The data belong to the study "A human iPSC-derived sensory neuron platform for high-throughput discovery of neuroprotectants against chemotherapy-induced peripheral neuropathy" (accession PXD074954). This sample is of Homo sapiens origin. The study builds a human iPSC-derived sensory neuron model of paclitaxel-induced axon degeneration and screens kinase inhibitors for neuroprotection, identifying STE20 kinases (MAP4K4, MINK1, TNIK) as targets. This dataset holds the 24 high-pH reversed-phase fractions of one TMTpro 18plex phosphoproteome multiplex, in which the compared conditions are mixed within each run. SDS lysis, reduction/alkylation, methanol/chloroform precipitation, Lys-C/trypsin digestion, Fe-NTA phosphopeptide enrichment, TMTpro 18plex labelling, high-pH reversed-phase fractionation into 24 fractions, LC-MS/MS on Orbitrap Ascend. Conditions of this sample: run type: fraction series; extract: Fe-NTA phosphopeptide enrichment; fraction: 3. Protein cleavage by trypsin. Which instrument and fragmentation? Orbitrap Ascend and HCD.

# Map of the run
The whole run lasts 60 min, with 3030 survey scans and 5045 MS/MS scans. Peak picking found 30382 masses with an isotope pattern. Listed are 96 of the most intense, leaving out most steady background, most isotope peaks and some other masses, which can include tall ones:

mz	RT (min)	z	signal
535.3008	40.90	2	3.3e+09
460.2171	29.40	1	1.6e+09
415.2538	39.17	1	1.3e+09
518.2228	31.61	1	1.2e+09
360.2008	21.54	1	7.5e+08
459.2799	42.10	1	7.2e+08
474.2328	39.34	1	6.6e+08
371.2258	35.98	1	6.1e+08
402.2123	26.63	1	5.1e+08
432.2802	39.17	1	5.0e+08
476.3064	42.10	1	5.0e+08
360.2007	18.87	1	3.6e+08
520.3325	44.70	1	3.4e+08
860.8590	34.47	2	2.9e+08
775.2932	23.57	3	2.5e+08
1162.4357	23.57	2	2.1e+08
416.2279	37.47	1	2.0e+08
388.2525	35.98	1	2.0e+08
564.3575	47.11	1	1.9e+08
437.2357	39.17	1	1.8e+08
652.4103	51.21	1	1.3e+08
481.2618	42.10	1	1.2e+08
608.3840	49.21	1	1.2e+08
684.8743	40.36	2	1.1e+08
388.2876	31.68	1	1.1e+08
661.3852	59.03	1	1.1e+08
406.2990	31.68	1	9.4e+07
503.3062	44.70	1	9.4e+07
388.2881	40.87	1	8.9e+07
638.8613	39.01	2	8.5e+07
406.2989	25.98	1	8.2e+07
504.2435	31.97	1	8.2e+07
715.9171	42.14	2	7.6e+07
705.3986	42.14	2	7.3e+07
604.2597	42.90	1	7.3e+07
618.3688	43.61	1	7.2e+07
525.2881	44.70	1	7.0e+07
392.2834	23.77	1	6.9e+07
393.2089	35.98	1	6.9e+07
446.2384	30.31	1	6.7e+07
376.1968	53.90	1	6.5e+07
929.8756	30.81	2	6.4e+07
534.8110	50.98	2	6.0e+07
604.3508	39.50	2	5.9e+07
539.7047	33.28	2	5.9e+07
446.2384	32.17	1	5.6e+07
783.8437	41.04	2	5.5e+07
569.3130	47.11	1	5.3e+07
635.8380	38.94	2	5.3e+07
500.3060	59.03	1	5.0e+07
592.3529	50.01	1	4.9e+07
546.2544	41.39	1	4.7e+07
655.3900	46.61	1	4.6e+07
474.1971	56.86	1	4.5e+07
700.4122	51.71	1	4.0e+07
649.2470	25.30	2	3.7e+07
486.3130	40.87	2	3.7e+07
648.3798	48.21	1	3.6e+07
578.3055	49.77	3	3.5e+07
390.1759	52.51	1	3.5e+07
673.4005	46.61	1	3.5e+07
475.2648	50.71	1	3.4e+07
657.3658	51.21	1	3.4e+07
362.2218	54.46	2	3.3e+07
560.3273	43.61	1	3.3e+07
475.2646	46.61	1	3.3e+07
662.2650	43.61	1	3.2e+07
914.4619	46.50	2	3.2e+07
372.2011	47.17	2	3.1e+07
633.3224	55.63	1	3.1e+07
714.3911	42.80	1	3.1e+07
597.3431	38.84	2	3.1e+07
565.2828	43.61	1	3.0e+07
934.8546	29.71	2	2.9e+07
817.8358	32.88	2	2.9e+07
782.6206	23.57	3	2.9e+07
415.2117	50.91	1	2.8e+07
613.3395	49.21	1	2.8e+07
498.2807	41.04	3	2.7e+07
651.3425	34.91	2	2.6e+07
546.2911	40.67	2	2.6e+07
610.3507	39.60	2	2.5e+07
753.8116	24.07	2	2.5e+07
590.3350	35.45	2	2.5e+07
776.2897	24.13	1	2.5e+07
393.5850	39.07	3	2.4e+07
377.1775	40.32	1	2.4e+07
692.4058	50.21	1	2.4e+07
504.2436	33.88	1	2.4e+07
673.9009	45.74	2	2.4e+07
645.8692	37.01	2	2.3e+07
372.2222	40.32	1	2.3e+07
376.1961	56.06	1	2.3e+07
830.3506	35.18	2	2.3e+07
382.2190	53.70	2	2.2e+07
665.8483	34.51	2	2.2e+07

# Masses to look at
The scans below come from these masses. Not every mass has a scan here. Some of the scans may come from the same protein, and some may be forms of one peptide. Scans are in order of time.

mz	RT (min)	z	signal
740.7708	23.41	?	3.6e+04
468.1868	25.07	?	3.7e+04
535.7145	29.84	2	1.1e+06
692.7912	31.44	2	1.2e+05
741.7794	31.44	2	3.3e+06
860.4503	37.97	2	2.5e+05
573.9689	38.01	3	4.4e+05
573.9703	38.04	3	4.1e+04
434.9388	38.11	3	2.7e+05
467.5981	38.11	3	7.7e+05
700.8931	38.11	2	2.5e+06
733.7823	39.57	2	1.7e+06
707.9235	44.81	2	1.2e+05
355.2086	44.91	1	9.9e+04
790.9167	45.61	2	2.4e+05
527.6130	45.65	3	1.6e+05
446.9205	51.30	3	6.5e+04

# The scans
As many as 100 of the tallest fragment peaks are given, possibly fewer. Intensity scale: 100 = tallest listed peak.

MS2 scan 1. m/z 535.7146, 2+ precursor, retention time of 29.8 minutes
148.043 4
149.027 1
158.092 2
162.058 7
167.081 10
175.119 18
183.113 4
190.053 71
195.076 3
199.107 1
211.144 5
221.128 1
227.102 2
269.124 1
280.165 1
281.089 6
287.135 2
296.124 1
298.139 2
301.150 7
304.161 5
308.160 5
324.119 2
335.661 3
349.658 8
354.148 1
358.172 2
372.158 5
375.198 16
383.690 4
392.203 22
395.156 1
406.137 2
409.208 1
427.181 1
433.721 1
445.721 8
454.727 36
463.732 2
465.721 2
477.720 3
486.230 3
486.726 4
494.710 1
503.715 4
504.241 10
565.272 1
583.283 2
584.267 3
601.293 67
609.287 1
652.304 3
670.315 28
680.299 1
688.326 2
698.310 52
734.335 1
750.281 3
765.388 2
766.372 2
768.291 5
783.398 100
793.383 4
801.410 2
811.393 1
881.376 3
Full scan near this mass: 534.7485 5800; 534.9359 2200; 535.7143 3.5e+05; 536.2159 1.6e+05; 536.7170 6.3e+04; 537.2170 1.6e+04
Fragment assignments:
175.12: y1 +R
304.16: y2 +E
375.20: y3 +A
504.24: y4 +E
601.29: y5 +P
301.15: y5^2
768.29: y6 +S(+79.97)
881.38: y7 +L
190.05: b1 +(+42.01)-M(+15.99)
158.09: y1-NH3
287.14: y2-NH3
358.17: y3-NH3
486.23: y4-H2O
583.28: y5-H2O
584.27: y5-NH3
670.32: y6-H3PO4
750.28: y6-H2O
335.66: y6-H3PO4^2
783.40: y7-H3PO4
392.20: y7-H3PO4^2
372.16: b3-H3PO4
406.14: b3-CH4SO
162.06: a1
486.73: parent-H3PO4^2
503.72: parent-CH4SO^2
199.11: internal PE-CO
227.10: internal PE
281.09: internal LS(+79.97)
298.14: internal PEA
427.18: internal PEAE
Putative IDs: {"(+42.01)-M(+15.99)LS(+79.97)PEAER": "confident"}
From: p53 and DNA damage-regulated protein 1 (PDRG1, Q9NUG6)

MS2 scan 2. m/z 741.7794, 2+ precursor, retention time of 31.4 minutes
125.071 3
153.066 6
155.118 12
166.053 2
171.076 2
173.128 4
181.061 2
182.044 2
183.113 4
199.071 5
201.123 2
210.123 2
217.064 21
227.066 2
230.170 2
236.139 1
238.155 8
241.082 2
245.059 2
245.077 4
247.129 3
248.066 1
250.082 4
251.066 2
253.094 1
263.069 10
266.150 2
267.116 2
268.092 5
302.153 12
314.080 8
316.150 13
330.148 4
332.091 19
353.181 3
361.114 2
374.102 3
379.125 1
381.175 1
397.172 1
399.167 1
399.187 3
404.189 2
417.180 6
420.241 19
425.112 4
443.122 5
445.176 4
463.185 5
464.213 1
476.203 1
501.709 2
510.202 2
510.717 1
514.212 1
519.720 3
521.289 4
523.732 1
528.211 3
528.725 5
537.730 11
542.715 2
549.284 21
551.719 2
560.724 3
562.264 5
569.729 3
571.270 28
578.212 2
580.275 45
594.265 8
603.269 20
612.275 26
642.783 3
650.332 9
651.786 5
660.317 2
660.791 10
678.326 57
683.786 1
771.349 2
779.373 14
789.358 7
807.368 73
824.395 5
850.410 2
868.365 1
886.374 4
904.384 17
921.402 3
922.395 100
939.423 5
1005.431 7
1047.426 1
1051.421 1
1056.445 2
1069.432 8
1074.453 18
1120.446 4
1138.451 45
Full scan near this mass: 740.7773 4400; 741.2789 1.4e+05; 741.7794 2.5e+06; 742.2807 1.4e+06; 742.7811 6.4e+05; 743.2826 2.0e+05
Fragment assignments:
247.13: y2 +LD
420.24: b1 +(+304.21)-D
549.28: b2 +E
678.33: b3 +E
807.37: b4 +E
922.40: b5 +D
1069.43: b6 +M(+15.99)
316.15: y3-H3PO4
463.19: y4-H3PO4
578.21: y5-H3PO4
660.32: b3-H2O
789.36: b4-H2O
904.38: b5-H2O
1005.43: b6-CH4SO
1051.42: b6-H2O
1138.45: b7-H3PO4
521.29: a2
650.33: a3
779.37: a4
227.07: internal ED-H2O
245.08: internal ED
263.07: internal DM(+15.99)
Putative IDs: {"(+304.21)-DEEEDM(+15.99)S(+79.97)LD": "confident"}
From: Proteasomal ubiquitin receptor ADRM1 (ADRM1, Q16186)

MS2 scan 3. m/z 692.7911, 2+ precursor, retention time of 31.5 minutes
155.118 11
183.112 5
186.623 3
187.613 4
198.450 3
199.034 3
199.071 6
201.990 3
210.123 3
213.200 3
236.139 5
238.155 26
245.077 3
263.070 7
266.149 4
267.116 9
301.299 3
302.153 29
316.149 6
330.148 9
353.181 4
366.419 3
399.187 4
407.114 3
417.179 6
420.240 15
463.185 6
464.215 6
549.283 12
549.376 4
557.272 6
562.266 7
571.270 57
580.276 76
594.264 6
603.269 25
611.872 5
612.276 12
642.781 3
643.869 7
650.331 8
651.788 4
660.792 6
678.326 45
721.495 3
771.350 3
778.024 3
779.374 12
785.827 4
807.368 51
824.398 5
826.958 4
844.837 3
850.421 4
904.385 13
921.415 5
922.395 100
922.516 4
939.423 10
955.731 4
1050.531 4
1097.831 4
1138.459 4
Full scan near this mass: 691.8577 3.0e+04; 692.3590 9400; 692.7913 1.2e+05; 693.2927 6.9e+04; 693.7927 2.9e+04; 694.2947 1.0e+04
Relative to scan 2, this peptide measures about 97.98 Da lighter. Shared peaks include scan 2's b1, b2, b3, b4 and b5.
Fragment assignments:
316.15: y3 +S(-18.01)LD
463.19: y4 +M(+15.99)
420.24: b1 +(+304.21)-D
549.28: b2 +E
678.33: b3 +E
807.37: b4 +E
922.40: b5 +D
1138.46: b7 +M(+15.99)S(-18.01)
399.19: y4-CH4SO
904.39: b5-H2O
650.33: a3
779.37: a4
660.79: parent-CH4SO^2
330.15: internal M(+15.99)S(-18.01)L
Putative IDs: {"(+304.21)-DEEEDM(+15.99)S(-18.01)LD": "probable"}
From: Proteasomal ubiquitin receptor ADRM1 (ADRM1, Q16186)

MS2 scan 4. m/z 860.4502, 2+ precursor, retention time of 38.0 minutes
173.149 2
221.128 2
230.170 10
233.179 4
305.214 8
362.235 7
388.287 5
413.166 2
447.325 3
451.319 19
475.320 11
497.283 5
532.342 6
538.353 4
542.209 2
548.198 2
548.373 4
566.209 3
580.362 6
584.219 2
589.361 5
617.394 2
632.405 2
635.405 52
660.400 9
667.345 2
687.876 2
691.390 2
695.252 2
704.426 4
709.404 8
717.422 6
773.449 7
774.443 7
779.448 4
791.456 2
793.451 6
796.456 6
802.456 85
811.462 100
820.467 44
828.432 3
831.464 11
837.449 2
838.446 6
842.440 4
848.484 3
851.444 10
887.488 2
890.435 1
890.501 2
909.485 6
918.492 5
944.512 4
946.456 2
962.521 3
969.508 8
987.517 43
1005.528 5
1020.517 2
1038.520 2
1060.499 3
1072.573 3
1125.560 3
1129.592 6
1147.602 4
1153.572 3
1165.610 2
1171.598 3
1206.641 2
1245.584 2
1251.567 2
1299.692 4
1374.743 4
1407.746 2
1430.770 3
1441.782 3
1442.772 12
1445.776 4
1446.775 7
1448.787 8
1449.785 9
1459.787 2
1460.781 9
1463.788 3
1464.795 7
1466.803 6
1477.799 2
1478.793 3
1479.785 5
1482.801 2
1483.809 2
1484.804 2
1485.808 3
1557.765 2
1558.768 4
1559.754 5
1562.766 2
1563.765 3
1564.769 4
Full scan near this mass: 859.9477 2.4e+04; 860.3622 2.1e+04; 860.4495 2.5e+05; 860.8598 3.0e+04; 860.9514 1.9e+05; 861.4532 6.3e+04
Fragment assignments:
451.32: y1 +K(+304.21)
538.35: y2 +S
635.41: y3 +P
946.46: y6 +GSS(+79.97)
1060.50: y8 +GG
1245.58: y11 +GGA
362.24: b1 +(+304.21)-G
475.32: b2 +L
532.34: b3 +G
589.36: b4 +G
660.40: b5 +A
717.42: b6 +G
774.44: b7 +G
831.46: b8 +G
918.49: b9 +S
617.39: y3-H2O
704.43: y4-H3PO4
791.46: y5-H3PO4
848.48: y6-H3PO4
962.52: y8-H3PO4
1147.60: y11-H3PO4
987.52: b10-H3PO4
1171.60: b12-H3PO4
1251.57: b12-H2O
447.33: a2
632.41: a5
890.50: a9
811.46: parent-H3PO4^2
851.44: parent-H2O^2
305.21: tag ion
Putative IDs: {"(+304.21)-GLGGAGGGSS(+79.97)PSK(+304.21)": "confident"}
From: KICSTOR complex protein SZT2 (SZT2, Q5T011)

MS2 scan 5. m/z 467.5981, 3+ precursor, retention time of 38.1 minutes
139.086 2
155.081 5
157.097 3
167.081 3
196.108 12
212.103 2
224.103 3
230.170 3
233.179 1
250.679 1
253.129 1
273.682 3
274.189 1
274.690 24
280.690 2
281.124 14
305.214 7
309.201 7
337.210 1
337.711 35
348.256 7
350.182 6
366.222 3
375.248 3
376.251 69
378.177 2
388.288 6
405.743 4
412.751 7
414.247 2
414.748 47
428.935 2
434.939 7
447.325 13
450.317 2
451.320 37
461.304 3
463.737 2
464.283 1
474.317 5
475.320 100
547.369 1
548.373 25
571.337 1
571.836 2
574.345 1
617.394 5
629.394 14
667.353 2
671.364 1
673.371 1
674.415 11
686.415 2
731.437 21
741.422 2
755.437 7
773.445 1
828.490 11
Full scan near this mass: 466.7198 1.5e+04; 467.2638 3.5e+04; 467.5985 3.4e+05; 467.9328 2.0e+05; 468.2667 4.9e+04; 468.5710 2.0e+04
Fragment assignments:
451.32: y1 +K(+304.21)
548.37: y2 +P
274.69: y2^2
463.74: y6^2
376.25: b1 +(+304.21)-A
475.32: b2 +V
629.39: b4 +PG
686.42: b5 +G
617.39: y3-H3PO4
309.20: y3-H3PO4^2
674.42: y4-H3PO4
337.71: y4-H3PO4^2
731.44: y5-H3PO4
366.22: y5-H3PO4^2
828.49: y6-H3PO4
414.75: y6-H3PO4^2
464.28: y7-H3PO4^2
755.44: b6-H3PO4
348.26: a1
447.33: a2
434.94: parent-H3PO4^3
155.08: internal PG
212.10: internal PGG
305.21: tag ion
Putative IDs: {"(+304.21)-AVPGGS(+79.97)PK(+304.21)": "confident"}
From: Rho guanine nucleotide exchange factor 26 (ARHGEF26, Q96DR7)

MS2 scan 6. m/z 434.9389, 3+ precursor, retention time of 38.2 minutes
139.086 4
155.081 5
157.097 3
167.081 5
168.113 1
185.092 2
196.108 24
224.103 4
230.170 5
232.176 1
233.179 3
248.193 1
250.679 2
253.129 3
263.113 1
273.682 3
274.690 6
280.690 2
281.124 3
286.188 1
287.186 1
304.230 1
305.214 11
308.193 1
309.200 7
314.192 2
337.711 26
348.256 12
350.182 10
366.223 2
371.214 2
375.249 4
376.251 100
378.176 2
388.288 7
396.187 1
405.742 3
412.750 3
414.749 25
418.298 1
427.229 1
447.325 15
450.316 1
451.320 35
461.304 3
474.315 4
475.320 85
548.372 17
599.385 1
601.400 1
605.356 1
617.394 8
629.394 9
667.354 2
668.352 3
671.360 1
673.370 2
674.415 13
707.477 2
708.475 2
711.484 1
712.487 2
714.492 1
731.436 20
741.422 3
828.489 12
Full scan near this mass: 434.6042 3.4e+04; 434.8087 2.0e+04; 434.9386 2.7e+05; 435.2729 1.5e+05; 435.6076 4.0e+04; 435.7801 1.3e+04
Relative to scan 5, the neutral mass is about 97.98 Da lighter. The peaks in common include scan 5's b1, b2, b4, y1, y2 and y2^2. Shifted by that mass, divided by the ion's charge: scan 5's y6^2 to 414.75.
Fragment assignments:
451.32: y1 +K(+304.21)
548.37: y2 +P
274.69: y2^2
617.39: y3 +S(-18.01)
309.20: y3^2
674.42: y4 +G
337.71: y4^2
731.44: y5 +G
366.22: y5^2
828.49: y6 +P
414.75: y6^2
376.25: b1 +(+304.21)-A
475.32: b2 +V
629.39: b4 +PG
599.39: y3-H2O
405.74: y6-H2O^2
348.26: a1
447.33: a2
601.40: a4
139.09: internal S(-18.01)P-CO
155.08: internal PG
167.08: internal S(-18.01)P
224.10: internal GS(-18.01)P
281.12: internal PGGS(-18.01)
378.18: internal PGGS(-18.01)P
305.21: tag ion
Putative IDs: {"(+304.21)-AVPGGS(-18.01)PK(+304.21)": "probable"}
From: Rho guanine nucleotide exchange factor 26 (ARHGEF26, Q96DR7)

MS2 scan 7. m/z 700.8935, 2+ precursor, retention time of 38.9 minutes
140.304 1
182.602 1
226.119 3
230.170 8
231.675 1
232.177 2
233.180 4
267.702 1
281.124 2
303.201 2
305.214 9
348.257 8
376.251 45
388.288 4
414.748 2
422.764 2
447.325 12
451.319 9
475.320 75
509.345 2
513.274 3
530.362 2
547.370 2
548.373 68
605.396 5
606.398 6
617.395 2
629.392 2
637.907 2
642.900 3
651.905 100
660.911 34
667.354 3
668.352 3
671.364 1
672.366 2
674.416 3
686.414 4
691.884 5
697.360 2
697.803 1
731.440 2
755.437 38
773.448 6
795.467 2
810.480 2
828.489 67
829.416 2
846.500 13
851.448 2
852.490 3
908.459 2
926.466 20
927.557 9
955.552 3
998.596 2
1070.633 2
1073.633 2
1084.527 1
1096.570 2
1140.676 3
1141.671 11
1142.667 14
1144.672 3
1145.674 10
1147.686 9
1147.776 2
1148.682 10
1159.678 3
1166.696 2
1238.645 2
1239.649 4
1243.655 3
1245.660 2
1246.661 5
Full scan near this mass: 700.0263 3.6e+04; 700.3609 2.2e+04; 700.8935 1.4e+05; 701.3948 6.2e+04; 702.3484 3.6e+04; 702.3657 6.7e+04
The same neutral mass as scan 5, in a different charge state. Recurring here: that scan's b1, b2, b4, b5, y1 and y2.
Fragment assignments:
451.32: y1 +K(+304.21)
548.37: y2 +P
829.42: y5 +GGS(+79.97)
926.47: y6 +P
513.27: y7^2 +V
376.25: b1 +(+304.21)-A
475.32: b2 +V
629.39: b4 +PG
686.41: b5 +G
530.36: y2-H2O
617.40: y3-H3PO4
697.36: y3-H2O
674.42: y4-H3PO4
731.44: y5-H3PO4
828.49: y6-H3PO4
908.46: y6-H2O
414.75: y6-H3PO4^2
927.56: y7-H3PO4
755.44: b6-H3PO4
852.49: b7-H3PO4
348.26: a1
447.33: a2
651.91: parent-H3PO4^2
691.88: parent-H2O^2
305.21: tag ion
Putative IDs: {"(+304.21)-AVPGGS(+79.97)PK(+304.21)": "confident"}
From: Rho guanine nucleotide exchange factor 26 (ARHGEF26, Q96DR7)

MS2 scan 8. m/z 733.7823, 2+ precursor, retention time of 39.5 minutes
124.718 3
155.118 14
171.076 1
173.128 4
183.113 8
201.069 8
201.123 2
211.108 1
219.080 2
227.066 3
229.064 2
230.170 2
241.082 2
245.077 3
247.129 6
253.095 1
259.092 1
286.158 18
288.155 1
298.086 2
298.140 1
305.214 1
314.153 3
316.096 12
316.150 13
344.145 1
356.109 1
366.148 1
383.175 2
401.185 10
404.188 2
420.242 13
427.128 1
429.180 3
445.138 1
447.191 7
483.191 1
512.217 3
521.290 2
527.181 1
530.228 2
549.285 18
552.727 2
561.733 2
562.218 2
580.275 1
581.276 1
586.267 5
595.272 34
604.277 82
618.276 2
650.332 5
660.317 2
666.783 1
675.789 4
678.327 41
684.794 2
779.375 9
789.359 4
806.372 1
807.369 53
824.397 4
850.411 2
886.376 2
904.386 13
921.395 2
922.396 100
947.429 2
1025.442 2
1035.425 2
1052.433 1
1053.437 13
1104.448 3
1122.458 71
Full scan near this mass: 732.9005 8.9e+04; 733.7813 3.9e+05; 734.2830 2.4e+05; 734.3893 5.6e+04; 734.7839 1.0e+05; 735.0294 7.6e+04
Against scan 2, the neutral mass is about 15.99 Da lighter. Shared peaks include that scan's b1, b2, b3, b4, b5 and y2. Moved by the same mass: that scan's b6 to 1053.44.
Fragment assignments:
247.13: y2 +LD
420.24: b1 +(+304.21)-D
549.29: b2 +E
678.33: b3 +E
807.37: b4 +E
922.40: b5 +D
1053.44: b6 +M
316.15: y3-H3PO4
447.19: y4-H3PO4
562.22: y5-H3PO4
660.32: b3-H2O
789.36: b4-H2O
904.39: b5-H2O
1035.43: b6-H2O
1122.46: b7-H3PO4
521.29: a2
650.33: a3
779.38: a4
1025.44: a6
684.79: parent-H3PO4^2
227.07: internal ED-H2O
241.08: internal EE-H2O
245.08: internal ED
259.09: internal EE
305.21: tag ion
Putative IDs: {"(+304.21)-DEEEDMS(+79.97)LD": "confident"}
From: Proteasomal ubiquitin receptor ADRM1 (ADRM1, Q16186)

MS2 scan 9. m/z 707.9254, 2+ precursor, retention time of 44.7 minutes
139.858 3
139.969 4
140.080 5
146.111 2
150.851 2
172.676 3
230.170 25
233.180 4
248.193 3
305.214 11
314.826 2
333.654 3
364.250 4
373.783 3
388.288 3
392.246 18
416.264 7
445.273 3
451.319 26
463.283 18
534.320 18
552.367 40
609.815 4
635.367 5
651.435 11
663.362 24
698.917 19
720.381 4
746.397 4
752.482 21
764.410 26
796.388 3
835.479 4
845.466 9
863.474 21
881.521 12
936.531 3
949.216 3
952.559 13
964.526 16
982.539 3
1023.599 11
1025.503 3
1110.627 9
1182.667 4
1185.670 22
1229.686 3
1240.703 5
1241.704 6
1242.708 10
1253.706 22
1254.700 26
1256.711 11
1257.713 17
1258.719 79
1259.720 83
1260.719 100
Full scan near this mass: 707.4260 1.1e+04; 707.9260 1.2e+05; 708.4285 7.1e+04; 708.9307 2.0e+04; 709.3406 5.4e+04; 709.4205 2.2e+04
Fragment assignments:
451.32: y1 +K(+304.21)
552.37: y2 +T
651.44: y3 +V
752.48: y4 +T
881.52: y5 +E
952.56: y6 +A
1023.60: y7 +A
392.25: b1 +(+304.21)-S
463.28: b2 +A
534.32: b3 +A
663.36: b4 +E
764.41: b5 +T
863.47: b6 +V
964.53: b7 +T
445.27: b2-H2O
746.40: b5-H2O
845.47: b6-H2O
364.25: a1
635.37: a4
835.48: a6
936.53: a7
698.92: parent-H2O^2
305.21: tag ion
Putative IDs: {"(+304.21)-SAAETVTK(+304.21)": "confident"}
From: 10 kDa heat shock protein, mitochondrial (HSPE1, P61604)

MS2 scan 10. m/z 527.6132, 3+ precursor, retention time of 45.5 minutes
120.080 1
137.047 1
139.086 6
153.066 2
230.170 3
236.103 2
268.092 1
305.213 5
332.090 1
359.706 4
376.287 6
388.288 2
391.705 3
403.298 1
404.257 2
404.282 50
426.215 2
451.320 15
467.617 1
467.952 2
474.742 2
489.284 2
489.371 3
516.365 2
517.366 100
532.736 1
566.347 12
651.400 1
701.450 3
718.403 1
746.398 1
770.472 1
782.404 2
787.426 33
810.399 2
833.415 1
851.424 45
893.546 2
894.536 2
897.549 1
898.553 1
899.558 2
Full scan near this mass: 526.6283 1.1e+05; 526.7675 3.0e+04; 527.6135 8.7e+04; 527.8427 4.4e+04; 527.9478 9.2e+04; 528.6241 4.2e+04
Fragment assignments:
451.32: y1 +K(+304.21)
566.35: y2 +D
532.74: y6^2
404.28: b1 +(+304.21)-V
517.37: b2 +L
701.45: b4 +PS
782.40: y4-H3PO4
391.71: y4-H3PO4^2
770.47: b5-H3PO4
376.29: a1
489.37: a2
305.21: tag ion
Putative IDs: {"(+304.21)-VLPSS(+79.97)M(+15.99)DK(+304.21)": "confident"}
From: Uncharacterized protein KIAA1671 (KIAA1671, Q9BY89)

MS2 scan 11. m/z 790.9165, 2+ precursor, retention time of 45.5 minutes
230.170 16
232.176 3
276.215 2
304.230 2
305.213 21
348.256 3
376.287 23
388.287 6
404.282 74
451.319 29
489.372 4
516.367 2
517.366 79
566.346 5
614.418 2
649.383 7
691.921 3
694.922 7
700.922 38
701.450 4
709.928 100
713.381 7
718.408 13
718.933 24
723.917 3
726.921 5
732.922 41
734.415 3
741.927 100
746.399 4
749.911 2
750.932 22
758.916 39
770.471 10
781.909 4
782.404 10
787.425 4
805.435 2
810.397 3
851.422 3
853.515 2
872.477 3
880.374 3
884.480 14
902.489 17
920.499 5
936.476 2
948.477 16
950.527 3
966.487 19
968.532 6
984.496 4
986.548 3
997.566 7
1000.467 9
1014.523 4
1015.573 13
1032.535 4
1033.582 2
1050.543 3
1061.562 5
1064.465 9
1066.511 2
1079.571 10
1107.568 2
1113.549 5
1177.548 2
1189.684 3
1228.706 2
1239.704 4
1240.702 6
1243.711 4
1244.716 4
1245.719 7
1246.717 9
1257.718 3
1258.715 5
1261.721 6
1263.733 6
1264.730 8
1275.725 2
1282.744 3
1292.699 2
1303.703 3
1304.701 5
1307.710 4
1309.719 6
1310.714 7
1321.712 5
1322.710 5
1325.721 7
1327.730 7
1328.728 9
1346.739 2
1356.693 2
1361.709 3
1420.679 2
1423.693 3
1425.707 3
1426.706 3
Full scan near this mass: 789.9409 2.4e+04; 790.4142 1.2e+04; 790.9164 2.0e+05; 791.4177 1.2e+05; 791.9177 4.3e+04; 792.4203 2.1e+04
The same neutral mass as scan 10, at another charge and at about the same time. Shared peaks include that scan's b1, b2, b4, y1 and y2.
Fragment assignments:
451.32: y1 +K(+304.21)
566.35: y2 +D
713.38: y3 +M(+15.99)
880.37: y4 +S(+79.97)
1064.47: y6 +PS
1177.55: y7 +L
404.28: b1 +(+304.21)-V
517.37: b2 +L
614.42: b3 +P
701.45: b4 +S
649.38: y3-CH4SO
966.49: y6-H3PO4
1000.47: y6-CH4SO
1079.57: y7-H3PO4
1113.55: y7-CH4SO
770.47: b5-H3PO4
1032.54: b7-H3PO4
1066.51: b7-CH4SO
376.29: a1
489.37: a2
741.93: parent-H3PO4^2
758.92: parent-CH4SO^2
781.91: parent-H2O^2
782.40: parent-NH3^2
305.21: tag ion
Putative IDs: {"(+304.21)-VLPSS(+79.97)M(+15.99)DK(+304.21)": "confident"}
From: Uncharacterized protein KIAA1671 (KIAA1671, Q9BY89)

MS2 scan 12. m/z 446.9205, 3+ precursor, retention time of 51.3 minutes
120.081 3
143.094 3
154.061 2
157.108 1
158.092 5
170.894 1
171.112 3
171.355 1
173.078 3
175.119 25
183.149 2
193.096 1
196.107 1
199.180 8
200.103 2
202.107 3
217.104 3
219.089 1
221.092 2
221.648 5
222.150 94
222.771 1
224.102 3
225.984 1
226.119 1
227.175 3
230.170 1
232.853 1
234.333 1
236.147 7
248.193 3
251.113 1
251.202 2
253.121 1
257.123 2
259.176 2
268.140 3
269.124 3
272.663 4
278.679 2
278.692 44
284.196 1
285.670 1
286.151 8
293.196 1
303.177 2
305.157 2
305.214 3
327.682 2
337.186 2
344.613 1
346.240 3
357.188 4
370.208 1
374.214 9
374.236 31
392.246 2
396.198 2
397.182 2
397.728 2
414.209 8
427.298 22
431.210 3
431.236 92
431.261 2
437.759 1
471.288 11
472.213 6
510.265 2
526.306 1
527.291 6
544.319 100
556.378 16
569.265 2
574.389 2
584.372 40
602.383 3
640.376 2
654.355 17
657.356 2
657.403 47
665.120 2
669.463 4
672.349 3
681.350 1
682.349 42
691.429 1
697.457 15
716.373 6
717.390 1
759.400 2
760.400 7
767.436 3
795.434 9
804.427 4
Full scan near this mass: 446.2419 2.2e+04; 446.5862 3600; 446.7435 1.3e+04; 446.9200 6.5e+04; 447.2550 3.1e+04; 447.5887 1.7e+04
Fragment assignments:
175.12: y1 +R
303.18: y2 +Q
374.21: y3 +A
431.24: y4 +G
544.32: y5 +L
272.66: y5^2
657.40: y6 +L
472.21: b1 +(+304.21)-S(+79.97)
569.27: b2 +P
682.35: b3 +L
795.43: b4 +L
157.11: y1-H2O
158.09: y1-NH3
286.15: y2-NH3
357.19: y3-NH3
414.21: y4-NH3
527.29: y5-NH3
640.38: y6-NH3
471.29: b2-H3PO4
584.37: b3-H3PO4
697.46: b4-H3PO4
654.36: a3
767.44: a4
171.11: internal LG
199.18: internal LL-CO
200.10: internal AQ
227.18: internal LL
257.12: internal GAQ
284.20: internal LLG
370.21: internal LGAQ
305.21: tag ion
Putative IDs: {"(+304.21)-S(+79.97)PLLLGAQR": "confident"}
From: Rho guanine nucleotide exchange factor 26 (ARHGEF26, Q96DR7)

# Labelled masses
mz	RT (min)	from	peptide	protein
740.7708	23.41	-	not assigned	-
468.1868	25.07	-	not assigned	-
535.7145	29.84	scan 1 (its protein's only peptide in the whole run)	(+42.01)-M(+15.99)LS(+79.97)PEAER	PDRG1 (rests on one peptide)
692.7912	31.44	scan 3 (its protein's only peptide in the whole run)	(+304.21)-DEEEDM(+15.99)S(-18.01)LD	ADRM1 (rests on one peptide)
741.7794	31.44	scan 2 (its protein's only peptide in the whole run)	(+304.21)-DEEEDM(+15.99)S(+79.97)LD	ADRM1 (rests on one peptide)
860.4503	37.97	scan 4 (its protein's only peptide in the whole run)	(+304.21)-GLGGAGGGSS(+79.97)PSK(+304.21)	SZT2 (rests on one peptide)
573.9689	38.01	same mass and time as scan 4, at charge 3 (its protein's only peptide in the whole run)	(+304.21)-GLGGAGGGSS(+79.97)PSK(+304.21)	SZT2 (rests on one peptide)
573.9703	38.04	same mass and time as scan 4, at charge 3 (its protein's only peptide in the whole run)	(+304.21)-GLGGAGGGSS(+79.97)PSK(+304.21)	SZT2 (rests on one peptide)
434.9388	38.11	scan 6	(+304.21)-AVPGGS(-18.01)PK(+304.21)	ARHGEF26
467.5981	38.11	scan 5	(+304.21)-AVPGGS(+79.97)PK(+304.21)	ARHGEF26
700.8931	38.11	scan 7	(+304.21)-AVPGGS(+79.97)PK(+304.21)	ARHGEF26
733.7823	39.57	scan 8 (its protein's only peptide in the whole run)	(+304.21)-DEEEDMS(+79.97)LD	ADRM1 (rests on one peptide)
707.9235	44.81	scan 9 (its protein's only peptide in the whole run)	(+304.21)-SAAETVTK(+304.21)	HSPE1 (rests on one peptide)
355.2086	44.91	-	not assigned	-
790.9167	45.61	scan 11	(+304.21)-VLPSS(+79.97)M(+15.99)DK(+304.21)	KIAA1671
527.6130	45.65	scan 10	(+304.21)-VLPSS(+79.97)M(+15.99)DK(+304.21)	KIAA1671
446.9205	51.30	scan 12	(+304.21)-S(+79.97)PLLLGAQR	ARHGEF26

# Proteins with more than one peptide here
- Scans 5, 6, 7 and 12: 2 peptides of Rho guanine nucleotide exchange factor 26 (ARHGEF26, Q96DR7). These scans cover residues 80-88 and 119-126 of its 871 residues.